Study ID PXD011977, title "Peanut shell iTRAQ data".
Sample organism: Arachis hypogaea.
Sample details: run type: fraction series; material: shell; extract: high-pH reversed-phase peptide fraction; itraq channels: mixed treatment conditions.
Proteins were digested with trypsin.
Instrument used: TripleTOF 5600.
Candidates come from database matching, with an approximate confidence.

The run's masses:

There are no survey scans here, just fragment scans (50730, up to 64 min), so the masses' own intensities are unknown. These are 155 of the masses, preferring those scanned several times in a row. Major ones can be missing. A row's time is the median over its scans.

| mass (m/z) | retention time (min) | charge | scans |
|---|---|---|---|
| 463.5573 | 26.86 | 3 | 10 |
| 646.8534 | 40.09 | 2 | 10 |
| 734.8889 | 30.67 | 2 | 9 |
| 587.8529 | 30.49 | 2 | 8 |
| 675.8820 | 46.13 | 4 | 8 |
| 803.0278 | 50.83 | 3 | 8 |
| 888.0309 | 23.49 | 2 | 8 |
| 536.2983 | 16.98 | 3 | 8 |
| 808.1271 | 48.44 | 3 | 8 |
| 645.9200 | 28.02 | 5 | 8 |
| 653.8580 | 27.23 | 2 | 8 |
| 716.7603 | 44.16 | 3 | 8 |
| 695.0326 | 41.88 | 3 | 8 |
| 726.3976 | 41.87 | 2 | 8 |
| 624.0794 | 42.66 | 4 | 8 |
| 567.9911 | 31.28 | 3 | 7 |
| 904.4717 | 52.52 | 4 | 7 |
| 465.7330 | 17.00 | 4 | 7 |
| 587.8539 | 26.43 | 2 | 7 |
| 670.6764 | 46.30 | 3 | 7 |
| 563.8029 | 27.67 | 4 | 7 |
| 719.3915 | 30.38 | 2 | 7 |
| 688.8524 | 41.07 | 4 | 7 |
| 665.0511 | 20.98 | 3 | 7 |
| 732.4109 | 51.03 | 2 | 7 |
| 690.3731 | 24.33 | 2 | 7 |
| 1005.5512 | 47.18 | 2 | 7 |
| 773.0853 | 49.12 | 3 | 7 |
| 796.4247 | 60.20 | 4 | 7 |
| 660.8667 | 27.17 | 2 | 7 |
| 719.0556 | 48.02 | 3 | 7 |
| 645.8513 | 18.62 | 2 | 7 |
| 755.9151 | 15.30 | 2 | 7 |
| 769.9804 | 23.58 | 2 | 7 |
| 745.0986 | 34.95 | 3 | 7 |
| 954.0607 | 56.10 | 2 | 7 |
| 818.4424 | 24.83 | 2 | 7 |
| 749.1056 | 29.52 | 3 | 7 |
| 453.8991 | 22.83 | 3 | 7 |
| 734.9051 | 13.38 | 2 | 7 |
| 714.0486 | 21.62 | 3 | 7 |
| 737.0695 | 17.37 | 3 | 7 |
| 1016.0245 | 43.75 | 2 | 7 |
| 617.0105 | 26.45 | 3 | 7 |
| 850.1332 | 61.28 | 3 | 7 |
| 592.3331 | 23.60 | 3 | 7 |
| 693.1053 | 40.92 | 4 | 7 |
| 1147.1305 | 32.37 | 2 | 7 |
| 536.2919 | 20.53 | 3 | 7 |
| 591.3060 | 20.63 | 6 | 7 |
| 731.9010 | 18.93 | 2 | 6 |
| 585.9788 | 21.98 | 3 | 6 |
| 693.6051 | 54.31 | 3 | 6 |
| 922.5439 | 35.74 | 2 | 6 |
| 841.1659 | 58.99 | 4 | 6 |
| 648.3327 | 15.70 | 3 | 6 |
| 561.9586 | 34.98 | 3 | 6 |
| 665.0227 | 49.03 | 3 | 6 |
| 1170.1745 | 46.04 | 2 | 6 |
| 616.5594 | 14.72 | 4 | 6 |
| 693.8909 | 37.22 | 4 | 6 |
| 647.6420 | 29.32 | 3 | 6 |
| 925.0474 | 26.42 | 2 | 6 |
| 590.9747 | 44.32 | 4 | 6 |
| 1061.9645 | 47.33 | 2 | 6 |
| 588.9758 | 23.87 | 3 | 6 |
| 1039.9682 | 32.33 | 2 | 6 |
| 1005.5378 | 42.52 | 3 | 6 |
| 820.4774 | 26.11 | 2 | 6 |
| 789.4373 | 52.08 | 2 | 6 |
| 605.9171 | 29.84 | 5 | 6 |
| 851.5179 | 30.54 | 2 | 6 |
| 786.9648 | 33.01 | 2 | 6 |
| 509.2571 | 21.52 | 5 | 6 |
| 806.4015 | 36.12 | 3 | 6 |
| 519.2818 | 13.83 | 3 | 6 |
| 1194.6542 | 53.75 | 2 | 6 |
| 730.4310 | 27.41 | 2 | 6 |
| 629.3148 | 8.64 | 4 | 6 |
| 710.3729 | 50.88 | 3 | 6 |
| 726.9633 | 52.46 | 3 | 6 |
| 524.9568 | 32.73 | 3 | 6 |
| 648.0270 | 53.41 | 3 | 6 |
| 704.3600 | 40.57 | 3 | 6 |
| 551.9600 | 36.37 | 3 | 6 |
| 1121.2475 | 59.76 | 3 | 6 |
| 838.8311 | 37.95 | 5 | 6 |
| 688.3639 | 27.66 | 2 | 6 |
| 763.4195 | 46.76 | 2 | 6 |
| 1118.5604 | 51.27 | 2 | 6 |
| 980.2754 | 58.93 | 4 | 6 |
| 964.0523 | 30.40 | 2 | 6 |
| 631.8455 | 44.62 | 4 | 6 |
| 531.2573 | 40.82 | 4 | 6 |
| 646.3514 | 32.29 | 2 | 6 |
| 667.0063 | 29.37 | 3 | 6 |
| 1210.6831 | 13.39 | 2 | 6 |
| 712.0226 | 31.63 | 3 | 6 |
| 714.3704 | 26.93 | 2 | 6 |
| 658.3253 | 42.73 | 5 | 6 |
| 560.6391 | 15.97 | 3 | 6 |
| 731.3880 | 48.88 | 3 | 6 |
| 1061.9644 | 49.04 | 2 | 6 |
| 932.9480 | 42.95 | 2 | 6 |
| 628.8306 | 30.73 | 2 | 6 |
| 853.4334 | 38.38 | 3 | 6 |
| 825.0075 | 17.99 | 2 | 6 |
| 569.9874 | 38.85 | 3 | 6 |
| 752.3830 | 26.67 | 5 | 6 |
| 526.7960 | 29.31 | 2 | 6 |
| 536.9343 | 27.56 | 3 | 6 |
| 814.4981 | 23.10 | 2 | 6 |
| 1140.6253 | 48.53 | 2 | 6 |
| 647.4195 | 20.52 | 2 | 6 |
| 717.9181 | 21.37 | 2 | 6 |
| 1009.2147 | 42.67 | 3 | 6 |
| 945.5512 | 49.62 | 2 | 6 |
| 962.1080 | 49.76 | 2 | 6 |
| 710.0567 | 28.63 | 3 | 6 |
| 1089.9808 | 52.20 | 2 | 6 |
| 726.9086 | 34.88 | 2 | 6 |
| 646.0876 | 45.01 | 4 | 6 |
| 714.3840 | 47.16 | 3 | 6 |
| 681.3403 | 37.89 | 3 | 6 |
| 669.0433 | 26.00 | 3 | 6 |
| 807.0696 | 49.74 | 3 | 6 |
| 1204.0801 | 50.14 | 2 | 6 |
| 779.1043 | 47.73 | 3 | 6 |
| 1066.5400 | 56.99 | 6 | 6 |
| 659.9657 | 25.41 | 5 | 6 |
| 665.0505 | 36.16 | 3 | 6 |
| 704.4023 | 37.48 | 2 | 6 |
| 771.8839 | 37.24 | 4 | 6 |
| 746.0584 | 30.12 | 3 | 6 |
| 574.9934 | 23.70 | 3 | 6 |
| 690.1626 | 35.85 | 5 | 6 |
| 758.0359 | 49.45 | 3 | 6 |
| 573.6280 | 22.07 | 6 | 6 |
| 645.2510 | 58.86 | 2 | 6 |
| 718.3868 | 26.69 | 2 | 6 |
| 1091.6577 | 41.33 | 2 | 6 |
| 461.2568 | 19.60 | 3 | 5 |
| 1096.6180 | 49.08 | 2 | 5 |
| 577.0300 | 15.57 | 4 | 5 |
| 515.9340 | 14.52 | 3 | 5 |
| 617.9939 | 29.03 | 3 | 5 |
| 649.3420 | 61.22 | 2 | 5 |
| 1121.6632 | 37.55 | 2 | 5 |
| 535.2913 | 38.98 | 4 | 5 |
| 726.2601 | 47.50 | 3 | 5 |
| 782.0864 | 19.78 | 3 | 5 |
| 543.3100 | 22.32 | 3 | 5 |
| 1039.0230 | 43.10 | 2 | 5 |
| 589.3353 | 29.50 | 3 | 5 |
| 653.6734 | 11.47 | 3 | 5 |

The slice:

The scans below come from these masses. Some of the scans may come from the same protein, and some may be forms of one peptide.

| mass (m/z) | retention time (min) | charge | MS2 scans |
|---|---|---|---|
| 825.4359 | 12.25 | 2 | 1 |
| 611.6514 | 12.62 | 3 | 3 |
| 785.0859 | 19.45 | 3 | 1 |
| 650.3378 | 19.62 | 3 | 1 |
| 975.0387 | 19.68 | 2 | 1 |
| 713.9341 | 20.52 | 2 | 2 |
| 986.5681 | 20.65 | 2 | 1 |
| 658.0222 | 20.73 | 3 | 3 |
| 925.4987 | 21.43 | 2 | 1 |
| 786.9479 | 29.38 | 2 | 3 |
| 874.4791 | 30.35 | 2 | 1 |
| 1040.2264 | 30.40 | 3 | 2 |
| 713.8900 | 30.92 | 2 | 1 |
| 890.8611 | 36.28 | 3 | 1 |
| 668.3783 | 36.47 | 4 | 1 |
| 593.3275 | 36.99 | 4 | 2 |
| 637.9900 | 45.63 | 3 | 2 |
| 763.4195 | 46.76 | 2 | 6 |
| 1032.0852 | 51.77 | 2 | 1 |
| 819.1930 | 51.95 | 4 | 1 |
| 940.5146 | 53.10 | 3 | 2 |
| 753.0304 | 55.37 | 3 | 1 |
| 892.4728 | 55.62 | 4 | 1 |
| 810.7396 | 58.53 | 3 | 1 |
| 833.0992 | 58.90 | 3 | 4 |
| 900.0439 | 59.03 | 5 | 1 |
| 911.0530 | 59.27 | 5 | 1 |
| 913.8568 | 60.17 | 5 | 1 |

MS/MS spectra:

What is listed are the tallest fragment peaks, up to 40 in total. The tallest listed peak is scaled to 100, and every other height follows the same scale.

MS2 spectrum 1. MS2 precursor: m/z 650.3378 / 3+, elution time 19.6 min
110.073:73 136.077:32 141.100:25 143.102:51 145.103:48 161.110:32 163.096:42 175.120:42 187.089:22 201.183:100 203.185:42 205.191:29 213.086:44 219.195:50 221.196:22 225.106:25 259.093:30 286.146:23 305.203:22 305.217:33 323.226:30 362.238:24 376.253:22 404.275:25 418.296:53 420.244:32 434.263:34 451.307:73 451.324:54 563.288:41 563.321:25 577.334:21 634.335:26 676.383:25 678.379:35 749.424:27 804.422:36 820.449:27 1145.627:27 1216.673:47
Interpretation: [+304.2054]-EELQPDLAATTTVTR (confidence 0.99)
Source protein: M-phase phosphoprotein (Ahy_B08g094209, A0A444Y876)
Peak assignments: 175.120 y1 | 434.263 b1 | 563.288 b2 | 577.334 y5 | 676.383 b3 | 678.379 y6 | 749.424 y7 | 820.449 y8 | 1145.627 y11

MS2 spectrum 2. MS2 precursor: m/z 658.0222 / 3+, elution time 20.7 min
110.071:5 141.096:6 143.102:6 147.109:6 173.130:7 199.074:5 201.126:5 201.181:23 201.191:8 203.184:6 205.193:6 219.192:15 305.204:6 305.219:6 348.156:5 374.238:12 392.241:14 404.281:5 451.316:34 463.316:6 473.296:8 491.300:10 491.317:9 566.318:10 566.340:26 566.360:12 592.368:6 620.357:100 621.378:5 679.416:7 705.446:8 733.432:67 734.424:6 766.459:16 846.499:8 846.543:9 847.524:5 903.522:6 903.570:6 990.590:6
Interpretation: [+304.2054]-SVELIGSSESIDK[+304.2054] (confidence 0.99)
Source protein: K Homology domain-containing protein (Ahy_B05g078799, A0A444Z804)
Peak assignments: 392.241 b1 | 451.316 y1 | 463.316 a2 | 473.296 b2-18 | 491.317 b2 | 566.340 y2 | 592.368 a3 | 620.357 b3 | 679.416 y3 | 705.446 a4 | 733.432 b4 | 766.459 y4 | 903.522 b6 | 990.590 b7

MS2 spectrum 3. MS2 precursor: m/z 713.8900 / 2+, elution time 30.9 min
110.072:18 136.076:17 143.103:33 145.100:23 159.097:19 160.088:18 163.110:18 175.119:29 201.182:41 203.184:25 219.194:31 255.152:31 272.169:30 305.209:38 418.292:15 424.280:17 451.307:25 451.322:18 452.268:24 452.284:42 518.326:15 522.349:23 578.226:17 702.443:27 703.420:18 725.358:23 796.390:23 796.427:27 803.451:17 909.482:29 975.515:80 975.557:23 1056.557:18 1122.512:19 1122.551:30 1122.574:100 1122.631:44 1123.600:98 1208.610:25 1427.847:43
Interpretation: [+304.2054]-FGSEAIFVPR (confidence 0.99)
Source protein: carotenoid 9,10-dioxygenase (Ahy_A08g040377, A0A445BZR5)
Peak assignments: 175.119 y1 | 272.169 y2 | 305.209 intact tag | 424.280 a1 | 452.284 b1 | 702.443 y6 | 796.427 b5 | 909.482 b6 | 975.515 y9 | 1056.557 b7

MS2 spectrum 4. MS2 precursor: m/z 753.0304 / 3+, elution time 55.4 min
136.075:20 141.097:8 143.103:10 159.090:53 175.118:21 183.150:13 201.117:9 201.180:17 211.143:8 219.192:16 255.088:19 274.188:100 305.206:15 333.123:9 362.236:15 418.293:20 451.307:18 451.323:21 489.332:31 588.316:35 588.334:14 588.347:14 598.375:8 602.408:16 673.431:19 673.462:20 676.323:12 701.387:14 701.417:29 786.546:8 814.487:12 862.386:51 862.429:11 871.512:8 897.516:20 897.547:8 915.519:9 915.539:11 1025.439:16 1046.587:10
Interpretation: [+304.2054]-GPELLTM[+15.9949]WFGESEAN[+0.9840]VR (confidence 0.80); [+304.2054]-GPELLTMW[+15.9949]FGESEAN[+0.9840]VR (confidence 0.15)
Too few site-determining ions to place the modification firmly.
Source protein: Cell division cycle protein 48 (Ahy_A06g028577, A0A445CRD7)
Peak assignments (first sequence): 159.090 immonium W | 175.118 y1 | 274.188 y2 | 362.236 b1 | 588.334 b3 | 676.323 y6 | 701.417 b4 | 814.487 b5 | 862.386 y8 | 897.547 b6-18 | 915.539 b6

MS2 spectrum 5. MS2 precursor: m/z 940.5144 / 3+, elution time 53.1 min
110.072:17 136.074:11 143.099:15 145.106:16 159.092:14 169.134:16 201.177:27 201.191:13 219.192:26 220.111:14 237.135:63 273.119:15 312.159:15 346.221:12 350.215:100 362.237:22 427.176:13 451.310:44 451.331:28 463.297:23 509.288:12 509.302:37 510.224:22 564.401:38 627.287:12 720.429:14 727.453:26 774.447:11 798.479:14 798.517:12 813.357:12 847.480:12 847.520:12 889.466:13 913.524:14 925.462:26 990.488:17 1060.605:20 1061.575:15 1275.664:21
Interpretation: VHILPVDDTVEGVTGNLFDAYLK[+304.2054] (confidence 0.99)
Source protein: Cell division cycle protein 48 (Ahy_A06g028577, A0A445CRD7)
Peak assignments: 110.072 immonium H | 136.074 immonium Y | 237.135 b2 | 273.119 internal-TGN | 350.215 b3 | 451.310 y1 | 463.297 b4 | 564.401 y2 | 727.453 y3 | 774.447 b7 | 798.517 y4 | 889.466 b8 | 913.524 y5 | 1060.605 y6 | 1275.664 b12

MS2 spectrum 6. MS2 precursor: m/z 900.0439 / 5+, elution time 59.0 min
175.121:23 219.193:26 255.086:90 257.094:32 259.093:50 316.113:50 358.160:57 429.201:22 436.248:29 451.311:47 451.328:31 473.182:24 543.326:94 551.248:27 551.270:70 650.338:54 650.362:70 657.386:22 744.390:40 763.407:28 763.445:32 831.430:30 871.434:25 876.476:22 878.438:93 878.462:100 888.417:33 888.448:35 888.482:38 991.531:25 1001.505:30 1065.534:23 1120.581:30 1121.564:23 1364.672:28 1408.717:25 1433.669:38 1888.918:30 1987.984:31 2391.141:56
Interpretation: [+304.2054]-MDVIDLEDESIDAEILNSMAVTNEHFSTALGSSNPSALR (confidence 0.90)
Source protein: Cell division cycle protein 48 (Ahy_A06g028577, A0A445CRD7)
Peak assignments: 175.121 y1 | 316.113 internal-DAE | 358.160 internal-DLE | 429.201 internal-IDAE | 436.248 b1 | 543.326 y5 | 551.270 b2 | 650.338 b3 | 744.390 y7 | 763.445 b4 | 831.430 y8 | 871.434 y9-17 | 878.462 b5 | 888.448 y9 | 991.531 b6 | 1120.581 b7 | 1364.672 b9 | 1433.669 b10-18 | 1888.918 y18 | 1987.984 y19 | 2391.141 y23

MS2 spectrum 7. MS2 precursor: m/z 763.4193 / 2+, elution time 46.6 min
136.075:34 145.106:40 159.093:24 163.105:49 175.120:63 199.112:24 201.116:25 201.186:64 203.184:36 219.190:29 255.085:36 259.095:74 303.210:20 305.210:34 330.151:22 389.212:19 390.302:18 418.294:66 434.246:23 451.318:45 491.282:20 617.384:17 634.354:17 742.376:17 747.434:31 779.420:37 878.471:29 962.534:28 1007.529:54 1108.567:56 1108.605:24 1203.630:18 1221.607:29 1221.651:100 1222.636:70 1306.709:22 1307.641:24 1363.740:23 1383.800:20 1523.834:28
Interpretation: [+304.2054]-LTEVSQLFER (confidence 0.99)
Source protein: CSN8/PSMD8/EIF3K domain-containing protein (Ahy_B03g062131, A0A444ZT53)
Peak assignments: 175.120 y1 | 390.302 a1 | 418.294 b1 | 779.420 y6 | 878.471 y7 | 962.534 b6 | 1007.529 y8 | 1108.567 y9

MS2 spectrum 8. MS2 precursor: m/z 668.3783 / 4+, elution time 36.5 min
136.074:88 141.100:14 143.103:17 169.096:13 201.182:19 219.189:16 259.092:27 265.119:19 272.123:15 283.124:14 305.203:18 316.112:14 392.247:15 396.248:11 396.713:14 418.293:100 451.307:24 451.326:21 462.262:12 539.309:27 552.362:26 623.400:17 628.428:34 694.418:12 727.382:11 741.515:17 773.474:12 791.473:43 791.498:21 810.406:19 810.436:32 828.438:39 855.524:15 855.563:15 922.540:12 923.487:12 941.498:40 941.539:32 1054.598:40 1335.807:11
Interpretation: [+304.2054]-IPIINPSTQQVVGDIPAATK[+304.2054] (confidence 0.90)
Source protein: aminobutyraldehyde dehydrogenase (Ahy_B01g057143, A0A445B0H8)
Peak assignments: 272.123 internal-VGD | 396.248 y5^2 | 418.293 b1 | 451.326 y1 | 552.362 y2 | 623.400 y3 | 628.428 b3 | 741.515 b4 | 773.474 y5-18 | 791.498 y5 | 855.563 b5

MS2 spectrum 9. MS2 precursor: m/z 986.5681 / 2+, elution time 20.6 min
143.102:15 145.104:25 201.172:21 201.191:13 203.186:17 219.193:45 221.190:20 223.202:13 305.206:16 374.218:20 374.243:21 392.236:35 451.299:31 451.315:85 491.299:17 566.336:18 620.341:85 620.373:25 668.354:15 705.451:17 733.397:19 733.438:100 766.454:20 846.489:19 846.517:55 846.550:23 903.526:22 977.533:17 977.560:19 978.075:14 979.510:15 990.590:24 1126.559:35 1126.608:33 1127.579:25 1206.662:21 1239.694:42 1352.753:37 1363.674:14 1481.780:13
Same neutral mass as scan 2, in a different charge state and at about the same time. Shared peaks include scan 2's b4, b7, y1, y2 and y4.
Interpretation: [+304.2054]-SVELIGSSESIDK[+304.2054] (confidence 0.99)
Source protein: K Homology domain-containing protein (Ahy_B05g078799, A0A444Z804)
Peak assignments: 451.315 y1 | 566.336 y2 | 620.341 y9^2 | 733.438 b4 | 766.454 y4 | 846.517 b5 | 977.560 precursor-18^2 | 990.590 b7 | 1126.608 y8 | 1206.662 b9 | 1239.694 y9 | 1352.753 y10 | 1481.780 y11

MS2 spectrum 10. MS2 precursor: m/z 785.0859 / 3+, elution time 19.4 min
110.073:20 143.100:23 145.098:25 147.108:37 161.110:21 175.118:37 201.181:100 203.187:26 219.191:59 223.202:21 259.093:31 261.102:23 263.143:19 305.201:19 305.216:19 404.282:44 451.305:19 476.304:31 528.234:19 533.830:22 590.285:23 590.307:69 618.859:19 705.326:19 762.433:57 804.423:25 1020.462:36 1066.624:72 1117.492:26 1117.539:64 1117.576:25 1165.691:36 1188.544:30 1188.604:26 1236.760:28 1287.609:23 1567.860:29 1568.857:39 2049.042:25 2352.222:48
Interpretation: [+304.2054]-VK[+304.2054]DDVAPSEVDAMVNR (confidence 0.99)
Source protein: Stress-response A/B barrel domain-containing protein (Ahy_A01g001695, A0A445EPD0)
Peak assignments: 175.118 y1 | 404.282 b1 | 476.304 b3^2 | 533.830 b4^2 | 590.307 y5 | 705.326 y6 | 762.433 internal-K[+304.2054]DDV | 1020.462 y9 | 1066.624 b4 | 1117.539 y10 | 1165.691 b5 | 1236.760 b6

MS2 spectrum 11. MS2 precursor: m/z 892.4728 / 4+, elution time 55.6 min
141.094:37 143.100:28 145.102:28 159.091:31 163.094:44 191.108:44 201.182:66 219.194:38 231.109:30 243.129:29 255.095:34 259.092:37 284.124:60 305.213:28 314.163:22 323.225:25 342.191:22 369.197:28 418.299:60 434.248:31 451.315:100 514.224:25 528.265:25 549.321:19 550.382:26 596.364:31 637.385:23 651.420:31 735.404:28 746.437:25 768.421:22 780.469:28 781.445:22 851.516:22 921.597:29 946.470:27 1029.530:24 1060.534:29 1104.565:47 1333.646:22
Interpretation: [+304.2054]-LMEGPNTGPINLGNPGEFTMVELAETVK[+304.2054] (confidence 0.90)
Source protein: UDP-glucuronate decarboxylase (Ahy_A08g039192, A0A445BVJ9)
Peak assignments: 284.124 internal-EGP | 305.213 intact tag | 418.299 b1 | 451.315 y1 | 550.382 y2 | 735.404 b4 | 780.469 y4 | 851.516 y5 | 1029.530 b7-18 | 1104.565 b8

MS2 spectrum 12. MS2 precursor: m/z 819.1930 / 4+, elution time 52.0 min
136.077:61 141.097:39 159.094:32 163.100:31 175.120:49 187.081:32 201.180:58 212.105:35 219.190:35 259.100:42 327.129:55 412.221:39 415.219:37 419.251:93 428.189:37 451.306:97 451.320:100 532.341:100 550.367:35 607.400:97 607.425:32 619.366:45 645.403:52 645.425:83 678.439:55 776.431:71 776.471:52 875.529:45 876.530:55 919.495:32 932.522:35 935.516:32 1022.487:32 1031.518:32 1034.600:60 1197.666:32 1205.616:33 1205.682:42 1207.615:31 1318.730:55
Interpretation: [+304.2054]-NIIMVGESGLFTPNDIAYVQEAGVK[+304.2054] (confidence 0.90)
Source protein: indole-3-glycerol-phosphate synthase (Ahy_A07g031739, A0A445C4X7)
Peak assignments: 136.077 immonium Y | 327.129 internal-PND | 419.251 b1 | 451.320 y1 | 532.341 b2 | 607.400 y3 | 645.425 b3 | 678.439 y4 | 776.471 b4 | 875.529 b5 | 1034.600 y7 | 1197.666 y8 | 1318.730 b10

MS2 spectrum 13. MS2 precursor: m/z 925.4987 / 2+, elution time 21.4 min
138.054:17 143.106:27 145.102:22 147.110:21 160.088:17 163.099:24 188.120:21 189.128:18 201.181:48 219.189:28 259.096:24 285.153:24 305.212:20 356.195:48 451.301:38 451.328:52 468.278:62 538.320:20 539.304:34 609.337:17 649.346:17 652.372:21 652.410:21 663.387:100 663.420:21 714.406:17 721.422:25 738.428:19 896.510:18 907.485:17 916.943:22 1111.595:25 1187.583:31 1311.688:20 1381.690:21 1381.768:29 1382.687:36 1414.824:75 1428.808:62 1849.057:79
Interpretation: [+304.2054]-YAISEGFDPDK[+304.2054] (confidence 0.90)
Source protein: 4-hydroxy-3-methylbut-2-enyl diphosphate reductase (Ahy_B03g068148, A0A445A8U5)
Peak assignments: 305.212 intact tag | 468.278 b1 | 539.304 b2 | 663.387 y3 | 721.422 b4-18 | 907.485 b6-18 | 1187.583 b8 | 1311.688 y9 | 1382.687 y10

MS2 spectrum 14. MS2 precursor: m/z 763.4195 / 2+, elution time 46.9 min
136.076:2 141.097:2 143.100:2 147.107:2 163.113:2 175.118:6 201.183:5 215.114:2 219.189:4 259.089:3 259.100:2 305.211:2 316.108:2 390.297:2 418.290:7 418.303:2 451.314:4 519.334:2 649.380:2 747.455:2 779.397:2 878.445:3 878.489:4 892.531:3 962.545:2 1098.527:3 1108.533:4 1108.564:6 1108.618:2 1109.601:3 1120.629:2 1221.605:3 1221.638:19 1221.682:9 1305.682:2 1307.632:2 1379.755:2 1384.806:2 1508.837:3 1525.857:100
Same precursor as scan 7 and at about the same time. The peaks in common include scan 7's b1, b6, y1, y7 and y9.
Interpretation: [+304.2054]-LTEVSQLFER (confidence 0.90)
Source protein: CSN8/PSMD8/EIF3K domain-containing protein (Ahy_B03g062131, A0A444ZT53)
Peak assignments: 175.118 y1 | 305.211 intact tag | 390.297 a1 | 418.303 b1 | 747.455 b4 | 779.397 y6 | 878.489 y7 | 962.545 b6 | 1108.564 y9 | 1525.857 precursor

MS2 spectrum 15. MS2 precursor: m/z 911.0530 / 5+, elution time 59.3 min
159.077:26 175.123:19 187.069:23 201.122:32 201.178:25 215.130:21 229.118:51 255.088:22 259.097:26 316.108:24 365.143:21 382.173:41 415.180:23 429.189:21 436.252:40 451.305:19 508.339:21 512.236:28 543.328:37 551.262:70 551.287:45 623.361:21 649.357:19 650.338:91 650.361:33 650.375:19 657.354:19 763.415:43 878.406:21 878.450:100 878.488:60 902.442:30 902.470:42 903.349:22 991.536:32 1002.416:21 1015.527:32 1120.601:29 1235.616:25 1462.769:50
Interpretation: [+304.2054]-MDVIDLEDETIDAEVLNSMAVTNEHFQTALGTSNPSALR (confidence 0.90)
Source protein: a variant or close relative of Cell division cycle protein 48 (Ahy_A06g028577, A0A445CRD7)
Peak assignments: 215.130 y4-17^2 | 415.180 internal-DAEV | 436.252 b1 | 543.328 y5 | 551.287 b2 | 649.357 y13-18^2 | 650.338 b3 | 878.450 b5 | 902.470 y9 | 991.536 b6 | 1120.601 b7 | 1235.616 b8 | 1462.769 y14

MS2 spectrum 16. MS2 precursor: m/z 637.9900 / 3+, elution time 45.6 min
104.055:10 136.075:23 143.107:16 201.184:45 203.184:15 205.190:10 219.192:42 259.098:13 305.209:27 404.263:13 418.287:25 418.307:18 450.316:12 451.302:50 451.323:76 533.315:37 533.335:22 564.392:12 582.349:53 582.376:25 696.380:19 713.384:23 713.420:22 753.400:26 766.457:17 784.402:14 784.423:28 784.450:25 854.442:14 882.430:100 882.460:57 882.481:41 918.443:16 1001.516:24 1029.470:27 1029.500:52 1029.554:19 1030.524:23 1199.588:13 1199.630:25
Interpretation: [+304.2054]-RYEEM[+15.9949]VDSMK[+304.2054] (confidence 0.98)
Source protein: 14-3-3 domain-containing protein (Ahy_A08g039906, A0A445ACY5)
Peak assignments: 104.055 immonium M | 136.075 immonium Y | 451.323 y1 | 582.349 y2 | 784.423 y4 | 882.460 b4 | 1029.500 b5 | 1030.524 y6

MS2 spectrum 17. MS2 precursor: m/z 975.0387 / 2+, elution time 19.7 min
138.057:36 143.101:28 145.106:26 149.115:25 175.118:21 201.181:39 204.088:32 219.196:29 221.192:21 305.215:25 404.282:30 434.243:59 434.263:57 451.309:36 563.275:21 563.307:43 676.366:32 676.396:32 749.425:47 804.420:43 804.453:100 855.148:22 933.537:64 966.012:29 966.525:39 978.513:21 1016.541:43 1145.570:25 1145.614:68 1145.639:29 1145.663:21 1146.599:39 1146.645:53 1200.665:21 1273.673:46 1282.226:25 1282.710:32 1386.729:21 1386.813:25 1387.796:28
The same neutral mass as scan 1, at another charge and at about the same time. Recurring here: scan 1's b1, b3, y1, y7 and y11.
Interpretation: [+304.2054]-EELQPDLAATTTVTR (confidence 0.99)
Source protein: M-phase phosphoprotein (Ahy_B08g094209, A0A444Y876)
Peak assignments: 175.118 y1 | 305.215 intact tag | 434.263 b1 | 563.307 b2 | 676.396 b3 | 749.425 y7 | 804.453 b4 | 933.537 y9 | 966.012 precursor-18^2 | 966.525 precursor-17^2 | 1016.541 b6 | 1145.614 y11 | 1200.665 b8 | 1273.673 y12

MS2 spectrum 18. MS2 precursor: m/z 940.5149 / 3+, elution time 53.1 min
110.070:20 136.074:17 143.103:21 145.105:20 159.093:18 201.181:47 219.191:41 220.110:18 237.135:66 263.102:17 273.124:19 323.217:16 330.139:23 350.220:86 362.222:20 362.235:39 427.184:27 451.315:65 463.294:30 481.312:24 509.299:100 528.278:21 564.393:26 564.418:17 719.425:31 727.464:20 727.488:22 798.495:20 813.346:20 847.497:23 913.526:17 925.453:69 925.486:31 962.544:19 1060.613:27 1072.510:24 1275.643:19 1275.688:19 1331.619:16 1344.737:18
The same precursor as scan 5 and at about the same time. Recurring here: scan 5's b3, b4, b12, y1, y2, y3, y5 and y6.
Interpretation: VHILPVDDTVEGVTGNLFDAYLK[+304.2054] (confidence 0.99)
Source protein: Cell division cycle protein 48 (Ahy_A06g028577, A0A445CRD7)
Peak assignments: 110.070 immonium H | 136.074 immonium Y | 237.135 b2 | 350.220 b3 | 451.315 y1 | 463.294 b4 | 564.393 y2 | 727.464 y3 | 798.495 y4 | 913.526 y5 | 1060.613 y6 | 1275.643 b12 | 1344.737 y9

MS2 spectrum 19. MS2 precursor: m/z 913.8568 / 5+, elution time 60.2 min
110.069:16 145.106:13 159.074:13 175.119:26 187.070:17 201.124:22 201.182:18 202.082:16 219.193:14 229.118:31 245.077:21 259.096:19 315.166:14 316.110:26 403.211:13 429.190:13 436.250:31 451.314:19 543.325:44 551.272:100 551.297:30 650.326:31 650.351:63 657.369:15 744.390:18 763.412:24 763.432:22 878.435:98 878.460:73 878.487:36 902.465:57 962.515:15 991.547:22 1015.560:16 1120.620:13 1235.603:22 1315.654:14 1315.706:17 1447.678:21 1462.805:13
Interpretation: [+304.2054]-MDVIDLEDETIDAEILNSMAVTNEHFQTALGTSNPSALR (confidence 0.90)
Source protein: a variant or close relative of Cell division cycle protein 48 (Ahy_A06g028577, A0A445CRD7)
Peak assignments: 110.069 immonium H | 175.119 y1 | 187.070 internal-DA | 201.124 internal-VT | 202.082 internal-NS | 229.118 internal-ID | 245.077 internal-ED | 315.166 internal-LNS | 436.250 b1 | 543.325 y5 | 551.272 b2 | 650.351 b3 | 657.369 y6 | 744.390 y7 | 763.432 b4 | 878.460 b5 | 902.465 y9 | 991.547 b6 | 1015.560 y10 | 1235.603 b8 | 1315.706 y13 | 1447.678 b10-18

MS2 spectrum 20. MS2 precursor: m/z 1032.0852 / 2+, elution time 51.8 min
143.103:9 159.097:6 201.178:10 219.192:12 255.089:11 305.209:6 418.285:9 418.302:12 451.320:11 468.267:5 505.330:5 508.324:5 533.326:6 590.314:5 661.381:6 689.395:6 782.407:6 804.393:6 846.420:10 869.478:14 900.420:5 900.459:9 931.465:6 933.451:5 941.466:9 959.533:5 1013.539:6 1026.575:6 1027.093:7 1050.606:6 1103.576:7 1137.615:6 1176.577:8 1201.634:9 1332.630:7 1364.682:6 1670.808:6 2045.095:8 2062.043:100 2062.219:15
Interpretation: [+304.2054]-LDQLIYIPLPDESSR (confidence 0.90)
Source protein: a variant or close relative of Cell division cycle protein 48 (Ahy_A06g028577, A0A445CRD7)
Peak assignments: 418.302 b1 | 505.330 a2 | 533.326 b2 | 661.381 b3 | 900.459 y8 | 1013.539 y9 | 1050.606 b6 | 1176.577 y10

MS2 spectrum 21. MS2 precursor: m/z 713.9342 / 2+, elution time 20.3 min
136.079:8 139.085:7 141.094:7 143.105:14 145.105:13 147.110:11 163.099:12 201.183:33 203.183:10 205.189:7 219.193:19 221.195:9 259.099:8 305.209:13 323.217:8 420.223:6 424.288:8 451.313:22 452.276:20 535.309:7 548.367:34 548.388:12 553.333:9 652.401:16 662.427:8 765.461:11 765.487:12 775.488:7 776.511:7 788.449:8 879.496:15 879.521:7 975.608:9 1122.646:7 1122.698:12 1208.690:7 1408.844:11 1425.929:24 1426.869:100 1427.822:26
Interpretation: [+304.2054]-FTVLNPK[+304.2054] (confidence 0.99)
Source protein: ATP citrate synthase (Ahy_A05g025243, A0A445D8E6)
Peak assignments: 305.209 intact tag | 424.288 a1 | 451.313 y1 | 452.276 b1 | 535.309 b2-18 | 548.367 y2 | 553.333 b2 | 652.401 b3 | 662.427 y3 | 765.487 b4 | 775.488 y4 | 879.521 b5 | 975.608 y6

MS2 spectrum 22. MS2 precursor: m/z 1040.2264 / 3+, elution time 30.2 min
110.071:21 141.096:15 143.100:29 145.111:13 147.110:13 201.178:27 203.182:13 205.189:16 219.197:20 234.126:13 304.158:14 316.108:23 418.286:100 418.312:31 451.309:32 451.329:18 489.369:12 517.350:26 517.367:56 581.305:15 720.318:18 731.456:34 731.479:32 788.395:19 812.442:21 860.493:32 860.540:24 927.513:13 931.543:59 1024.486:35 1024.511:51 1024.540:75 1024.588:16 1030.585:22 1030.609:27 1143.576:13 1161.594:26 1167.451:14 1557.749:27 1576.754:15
Interpretation: [+304.2054]-LVVDEAVNDDNSVVALHPDTMEK[+304.2054] (confidence 0.90)
Source protein: Cell division cycle protein 48 (Ahy_A06g028577, A0A445CRD7)
Peak assignments: 110.071 immonium H | 489.369 a2 | 517.367 b2 | 581.305 y7^2 | 731.456 b4 | 812.442 y4 | 860.493 b5 | 931.543 b6 | 1024.540 y6 | 1030.609 b7 | 1143.576 y7-18 | 1161.594 y7 | 1557.749 b12-18

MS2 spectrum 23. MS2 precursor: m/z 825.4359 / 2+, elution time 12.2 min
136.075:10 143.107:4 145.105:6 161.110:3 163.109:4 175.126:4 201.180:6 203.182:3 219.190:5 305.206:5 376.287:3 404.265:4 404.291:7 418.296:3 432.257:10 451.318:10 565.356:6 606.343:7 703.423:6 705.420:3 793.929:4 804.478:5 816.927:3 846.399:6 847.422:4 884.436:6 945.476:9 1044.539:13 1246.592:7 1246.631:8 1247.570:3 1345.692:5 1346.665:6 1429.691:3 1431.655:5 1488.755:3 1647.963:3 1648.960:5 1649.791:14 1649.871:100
Interpretation: [+304.2054]-VSDVVGNQDAVSR (confidence 0.90)
Source protein: AAA+ ATPase domain-containing protein (Ahy_A01g002334, A0A445EQV1)
Peak assignments: 376.287 a1 | 432.257 y4 | 606.343 b3 | 705.420 b4 | 804.478 b5 | 816.927 precursor-17^2 | 846.399 y8 | 945.476 y9 | 1044.539 y10 | 1246.592 y12 | 1649.871 precursor

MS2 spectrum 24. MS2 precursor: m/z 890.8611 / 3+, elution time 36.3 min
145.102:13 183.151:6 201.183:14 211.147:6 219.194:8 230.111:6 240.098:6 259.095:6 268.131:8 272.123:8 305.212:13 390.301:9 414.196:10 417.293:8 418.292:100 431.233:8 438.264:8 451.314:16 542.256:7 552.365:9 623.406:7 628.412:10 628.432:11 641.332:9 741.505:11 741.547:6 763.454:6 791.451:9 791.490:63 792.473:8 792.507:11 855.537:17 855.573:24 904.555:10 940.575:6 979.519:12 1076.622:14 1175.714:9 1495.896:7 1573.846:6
The same neutral mass as scan 8, in a different charge state and at about the same time. The peaks in common include that scan's b1, b3, b4, b5, y2, y3 and y5.
Interpretation: [+304.2054]-IPIINPSTQQVVGDIPAATK[+304.2054] (confidence 0.99)
Source protein: aminobutyraldehyde dehydrogenase (Ahy_B01g057143, A0A445B0H8)
Peak assignments: 230.111 internal-TQ | 272.123 internal-VGD | 305.212 intact tag | 390.301 a1 | 414.196 internal-PSTQ | 418.292 b1 | 451.314 y1 | 542.256 internal-PSTQQ | 552.365 y2 | 623.406 y3 | 628.432 b3 | 741.505 b4 | 791.490 y5 | 855.573 b5 | 1076.622 y8 | 1175.714 y9 | 1495.896 b11

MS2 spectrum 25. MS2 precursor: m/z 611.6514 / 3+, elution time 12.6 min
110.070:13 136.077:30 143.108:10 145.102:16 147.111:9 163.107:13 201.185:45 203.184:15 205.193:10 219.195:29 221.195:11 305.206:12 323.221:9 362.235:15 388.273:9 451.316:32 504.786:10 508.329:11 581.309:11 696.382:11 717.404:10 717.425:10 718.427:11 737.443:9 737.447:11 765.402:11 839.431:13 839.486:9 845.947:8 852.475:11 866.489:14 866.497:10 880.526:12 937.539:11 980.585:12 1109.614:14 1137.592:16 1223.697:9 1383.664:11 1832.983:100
Interpretation: [+304.2054]-YDIEAPLM[+15.9949]EK[+304.2054] (confidence 0.60)
Source protein: Protein ORGANELLE TRANSCRIPT PROCESSING 51 (Ahy_B10g106458, A0A444XAX4), if the peptide is right
Peak assignments: 136.077 immonium Y | 451.316 y1 | 504.786 y6^2 | 696.382 b3 | 1832.983 precursor

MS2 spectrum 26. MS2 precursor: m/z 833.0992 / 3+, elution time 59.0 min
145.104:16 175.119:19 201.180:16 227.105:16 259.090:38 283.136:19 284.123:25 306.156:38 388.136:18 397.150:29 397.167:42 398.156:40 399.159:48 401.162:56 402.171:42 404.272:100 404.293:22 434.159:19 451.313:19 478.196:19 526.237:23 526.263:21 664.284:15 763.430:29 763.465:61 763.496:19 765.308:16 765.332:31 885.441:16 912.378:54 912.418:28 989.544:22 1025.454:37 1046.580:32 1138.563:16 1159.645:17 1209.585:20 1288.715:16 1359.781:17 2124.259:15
Interpretation: [+304.2054]-VPYVPEGLEAIIFTADGDMR (confidence 0.99)
Source protein: AAA+ ATPase domain-containing protein (Ahy_A01g002334, A0A445EQV1)
Peak assignments: 175.119 y1 | 284.123 internal-PEG | 306.156 y2 | 404.272 b1 | 478.196 y4 | 664.284 y6 | 763.465 b4 | 765.308 y7 | 912.378 y8 | 989.544 b6 | 1025.454 y9 | 1046.580 b7 | 1138.563 y10 | 1159.645 b8 | 1209.585 y11 | 1288.715 b9

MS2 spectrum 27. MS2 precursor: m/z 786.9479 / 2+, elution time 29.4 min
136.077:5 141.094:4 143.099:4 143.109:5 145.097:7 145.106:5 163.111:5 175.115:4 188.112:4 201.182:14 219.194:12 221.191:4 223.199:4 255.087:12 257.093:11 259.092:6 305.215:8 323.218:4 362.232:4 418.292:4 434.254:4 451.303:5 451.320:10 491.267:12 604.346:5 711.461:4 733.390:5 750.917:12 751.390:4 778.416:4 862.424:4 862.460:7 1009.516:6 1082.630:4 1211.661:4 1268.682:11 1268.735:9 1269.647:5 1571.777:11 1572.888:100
Interpretation: [+304.2054]-GEIEEFLK[+304.2054] (confidence 0.99)
Source protein: ATP citrate synthase (Ahy_A05g025243, A0A445D8E6)
Peak assignments: 362.232 b1 | 451.320 y1 | 491.267 b2 | 604.346 b3 | 711.461 y3 | 733.390 b4 | 862.460 b5 | 1009.516 b6 | 1082.630 y6 | 1211.661 y7 | 1572.888 precursor

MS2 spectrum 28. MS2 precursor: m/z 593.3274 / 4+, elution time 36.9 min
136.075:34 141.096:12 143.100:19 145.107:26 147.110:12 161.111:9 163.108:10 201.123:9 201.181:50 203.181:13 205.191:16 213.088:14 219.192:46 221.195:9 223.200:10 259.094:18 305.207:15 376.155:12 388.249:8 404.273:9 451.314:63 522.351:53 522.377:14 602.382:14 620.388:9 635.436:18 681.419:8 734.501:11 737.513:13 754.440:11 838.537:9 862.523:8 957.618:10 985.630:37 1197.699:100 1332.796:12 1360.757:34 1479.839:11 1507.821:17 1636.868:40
Interpretation: no confident match

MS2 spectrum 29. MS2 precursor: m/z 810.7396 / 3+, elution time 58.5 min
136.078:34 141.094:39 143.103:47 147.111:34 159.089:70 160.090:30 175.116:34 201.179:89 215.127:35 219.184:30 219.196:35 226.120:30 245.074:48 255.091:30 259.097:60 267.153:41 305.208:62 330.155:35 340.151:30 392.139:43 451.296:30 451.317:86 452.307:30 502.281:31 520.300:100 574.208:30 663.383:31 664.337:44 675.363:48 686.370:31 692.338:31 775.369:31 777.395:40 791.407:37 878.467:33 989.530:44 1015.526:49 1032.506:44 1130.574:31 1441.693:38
Interpretation: [+304.2054]-GSAPC[+57.0215]VLFFDELDSIATQR (confidence 0.60)
Source protein: Cell division cycle protein 48 (Ahy_A06g028577, A0A445CRD7), if the peptide is right
Peak assignments: 175.116 y1 | 502.281 b3-18 | 520.300 b3 | 675.363 y6 | 777.395 b5 | 989.530 b7 | 1015.526 y9-17 | 1032.506 y9 | 1441.693 y12

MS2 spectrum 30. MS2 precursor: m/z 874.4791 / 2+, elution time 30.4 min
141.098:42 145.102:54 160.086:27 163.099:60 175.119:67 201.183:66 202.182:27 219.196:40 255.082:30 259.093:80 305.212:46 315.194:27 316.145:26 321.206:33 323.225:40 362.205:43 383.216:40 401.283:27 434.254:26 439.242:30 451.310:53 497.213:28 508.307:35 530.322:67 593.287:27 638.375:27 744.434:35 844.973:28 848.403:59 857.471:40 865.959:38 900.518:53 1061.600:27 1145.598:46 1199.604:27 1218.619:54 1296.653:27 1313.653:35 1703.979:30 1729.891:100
Interpretation: [+304.2054]-EGLEDRVDEILR (confidence 0.99)
Source protein: Stress-response A/B barrel domain-containing protein (Ahy_A01g001695, A0A445EPD0)
Peak assignments: 175.119 y1 | 305.212 intact tag | 401.283 y3 | 434.254 b1 | 530.322 y4 | 744.434 y6 | 865.959 precursor-17^2 | 900.518 y7 | 1218.619 b8

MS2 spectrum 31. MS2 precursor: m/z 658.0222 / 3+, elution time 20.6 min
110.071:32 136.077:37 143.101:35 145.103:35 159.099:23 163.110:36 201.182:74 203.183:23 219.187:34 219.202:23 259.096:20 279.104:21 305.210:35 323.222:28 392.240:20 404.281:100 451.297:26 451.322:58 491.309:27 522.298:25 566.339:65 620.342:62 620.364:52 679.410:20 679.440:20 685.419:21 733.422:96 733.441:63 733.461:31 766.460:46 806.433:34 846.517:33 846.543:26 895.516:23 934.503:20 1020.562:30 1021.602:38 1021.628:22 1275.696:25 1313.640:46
Same precursor as scan 2 and at about the same time. Recurring here: that scan's b1, b2, b3, b4, y1, y2 and y4.
Interpretation: [+304.2054]-SVELIGSSESIDK[+304.2054] (confidence 0.99)
Source protein: K Homology domain-containing protein (Ahy_B05g078799, A0A444Z804)
Peak assignments: 392.240 b1 | 451.322 y1 | 491.309 b2 | 566.339 y2 | 620.342 y9^2 | 620.364 b3 | 679.440 y3 | 733.441 b4 | 766.460 y4 | 846.517 b5 | 895.516 y5 | 1275.696 b10-18

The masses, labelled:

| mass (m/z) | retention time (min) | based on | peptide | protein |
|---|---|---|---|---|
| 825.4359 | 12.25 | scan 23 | [+304.2054]-VSDVVGNQDAVSR | AAA+ ATPase domain-containing protein (A0A445EQV1) |
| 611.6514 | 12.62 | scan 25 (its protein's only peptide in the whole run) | [+304.2054]-YDIEAPLM[+15.9949]EK[+304.2054] (uncertain) | Protein ORGANELLE TRANSCRIPT PROCESSING 51 (A0A444XAX4), if the peptide is right (rests on one peptide) |
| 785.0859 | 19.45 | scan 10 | [+304.2054]-VK[+304.2054]DDVAPSEVDAMVNR | Stress-response A/B barrel domain-containing protein (A0A445EPD0) |
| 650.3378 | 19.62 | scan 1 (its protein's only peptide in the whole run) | [+304.2054]-EELQPDLAATTTVTR | M-phase phosphoprotein (A0A444Y876) (rests on one peptide) |
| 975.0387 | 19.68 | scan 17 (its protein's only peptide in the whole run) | [+304.2054]-EELQPDLAATTTVTR | M-phase phosphoprotein (A0A444Y876) (rests on one peptide) |
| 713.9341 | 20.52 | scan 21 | [+304.2054]-FTVLNPK[+304.2054] | ATP citrate synthase (A0A445D8E6) |
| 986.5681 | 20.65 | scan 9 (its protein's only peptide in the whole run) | [+304.2054]-SVELIGSSESIDK[+304.2054] | K Homology domain-containing protein (A0A444Z804) (rests on one peptide) |
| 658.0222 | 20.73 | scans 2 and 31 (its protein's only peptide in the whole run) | [+304.2054]-SVELIGSSESIDK[+304.2054] | K Homology domain-containing protein (A0A444Z804) (rests on one peptide) |
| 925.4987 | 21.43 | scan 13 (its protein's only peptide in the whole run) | [+304.2054]-YAISEGFDPDK[+304.2054] | 4-hydroxy-3-methylbut-2-enyl diphosphate reductase (A0A445A8U5) (rests on one peptide) |
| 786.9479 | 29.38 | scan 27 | [+304.2054]-GEIEEFLK[+304.2054] | ATP citrate synthase (A0A445D8E6) |
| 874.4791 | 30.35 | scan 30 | [+304.2054]-EGLEDRVDEILR | Stress-response A/B barrel domain-containing protein (A0A445EPD0) |
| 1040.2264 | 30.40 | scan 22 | [+304.2054]-LVVDEAVNDDNSVVALHPDTMEK[+304.2054] | Cell division cycle protein 48 (A0A445CRD7) |
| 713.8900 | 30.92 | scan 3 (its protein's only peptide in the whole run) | [+304.2054]-FGSEAIFVPR | carotenoid 9,10-dioxygenase (A0A445BZR5) (rests on one peptide) |
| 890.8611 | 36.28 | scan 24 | [+304.2054]-IPIINPSTQQVVGDIPAATK[+304.2054] | aminobutyraldehyde dehydrogenase (A0A445B0H8) |
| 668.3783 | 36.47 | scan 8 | [+304.2054]-IPIINPSTQQVVGDIPAATK[+304.2054] | aminobutyraldehyde dehydrogenase (A0A445B0H8) |
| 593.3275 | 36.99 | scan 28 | unknown | - |
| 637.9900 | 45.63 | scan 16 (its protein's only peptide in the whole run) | [+304.2054]-RYEEM[+15.9949]VDSMK[+304.2054] | 14-3-3 domain-containing protein (A0A445ACY5) (rests on one peptide) |
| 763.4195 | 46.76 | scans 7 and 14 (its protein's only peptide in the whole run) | [+304.2054]-LTEVSQLFER | CSN8/PSMD8/EIF3K domain-containing protein (A0A444ZT53) (rests on one peptide) |
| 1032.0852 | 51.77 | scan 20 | [+304.2054]-LDQLIYIPLPDESSR | a variant or close relative of Cell division cycle protein 48 (A0A445CRD7) |
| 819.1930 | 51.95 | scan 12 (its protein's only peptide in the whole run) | [+304.2054]-NIIMVGESGLFTPNDIAYVQEAGVK[+304.2054] | indole-3-glycerol-phosphate synthase (A0A445C4X7) (rests on one peptide) |
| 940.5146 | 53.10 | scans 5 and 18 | VHILPVDDTVEGVTGNLFDAYLK[+304.2054] | Cell division cycle protein 48 (A0A445CRD7) |
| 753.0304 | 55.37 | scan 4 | [+304.2054]-GPELLTM[+15.9949]WFGESEAN[+0.9840]VR (site uncertain) | Cell division cycle protein 48 (A0A445CRD7) |
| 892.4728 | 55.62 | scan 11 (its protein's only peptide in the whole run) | [+304.2054]-LMEGPNTGPINLGNPGEFTMVELAETVK[+304.2054] | UDP-glucuronate decarboxylase (A0A445BVJ9) (rests on one peptide) |
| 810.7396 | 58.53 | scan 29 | [+304.2054]-GSAPC[+57.0215]VLFFDELDSIATQR (uncertain) | Cell division cycle protein 48 (A0A445CRD7), if the peptide is right |
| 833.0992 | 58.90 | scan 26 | [+304.2054]-VPYVPEGLEAIIFTADGDMR | AAA+ ATPase domain-containing protein (A0A445EQV1) |
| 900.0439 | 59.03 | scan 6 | [+304.2054]-MDVIDLEDESIDAEILNSMAVTNEHFSTALGSSNPSALR | Cell division cycle protein 48 (A0A445CRD7) |
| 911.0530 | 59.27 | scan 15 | [+304.2054]-MDVIDLEDETIDAEVLNSMAVTNEHFQTALGTSNPSALR | a variant or close relative of Cell division cycle protein 48 (A0A445CRD7) |
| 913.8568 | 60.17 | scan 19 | [+304.2054]-MDVIDLEDETIDAEILNSMAVTNEHFQTALGTSNPSALR | a variant or close relative of Cell division cycle protein 48 (A0A445CRD7) |

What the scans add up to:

- Scans 4, 5, 6, 15, 18, 19, 20 and 22: 7 peptides of Cell division cycle protein 48 (Ahy_A06g028577, A0A445CRD7) or of its close relatives. Scan 29 may belong here too.
- Scans 10 and 30: 2 peptides of Stress-response A/B barrel domain-containing protein (Ahy_A01g001695, A0A445EPD0). These scans cover residues 14-29 and 129-140 of its 221 residues.
- Scans 21 and 27: 2 peptides of ATP citrate synthase (Ahy_A05g025243, A0A445D8E6). These scans cover residues 185-192 and 272-278 of its 432 residues.
- Scans 23 and 26: 2 peptides of AAA+ ATPase domain-containing protein (Ahy_A01g002334, A0A445EQV1). These scans cover residues 24-36 and 220-239 of its 363 residues.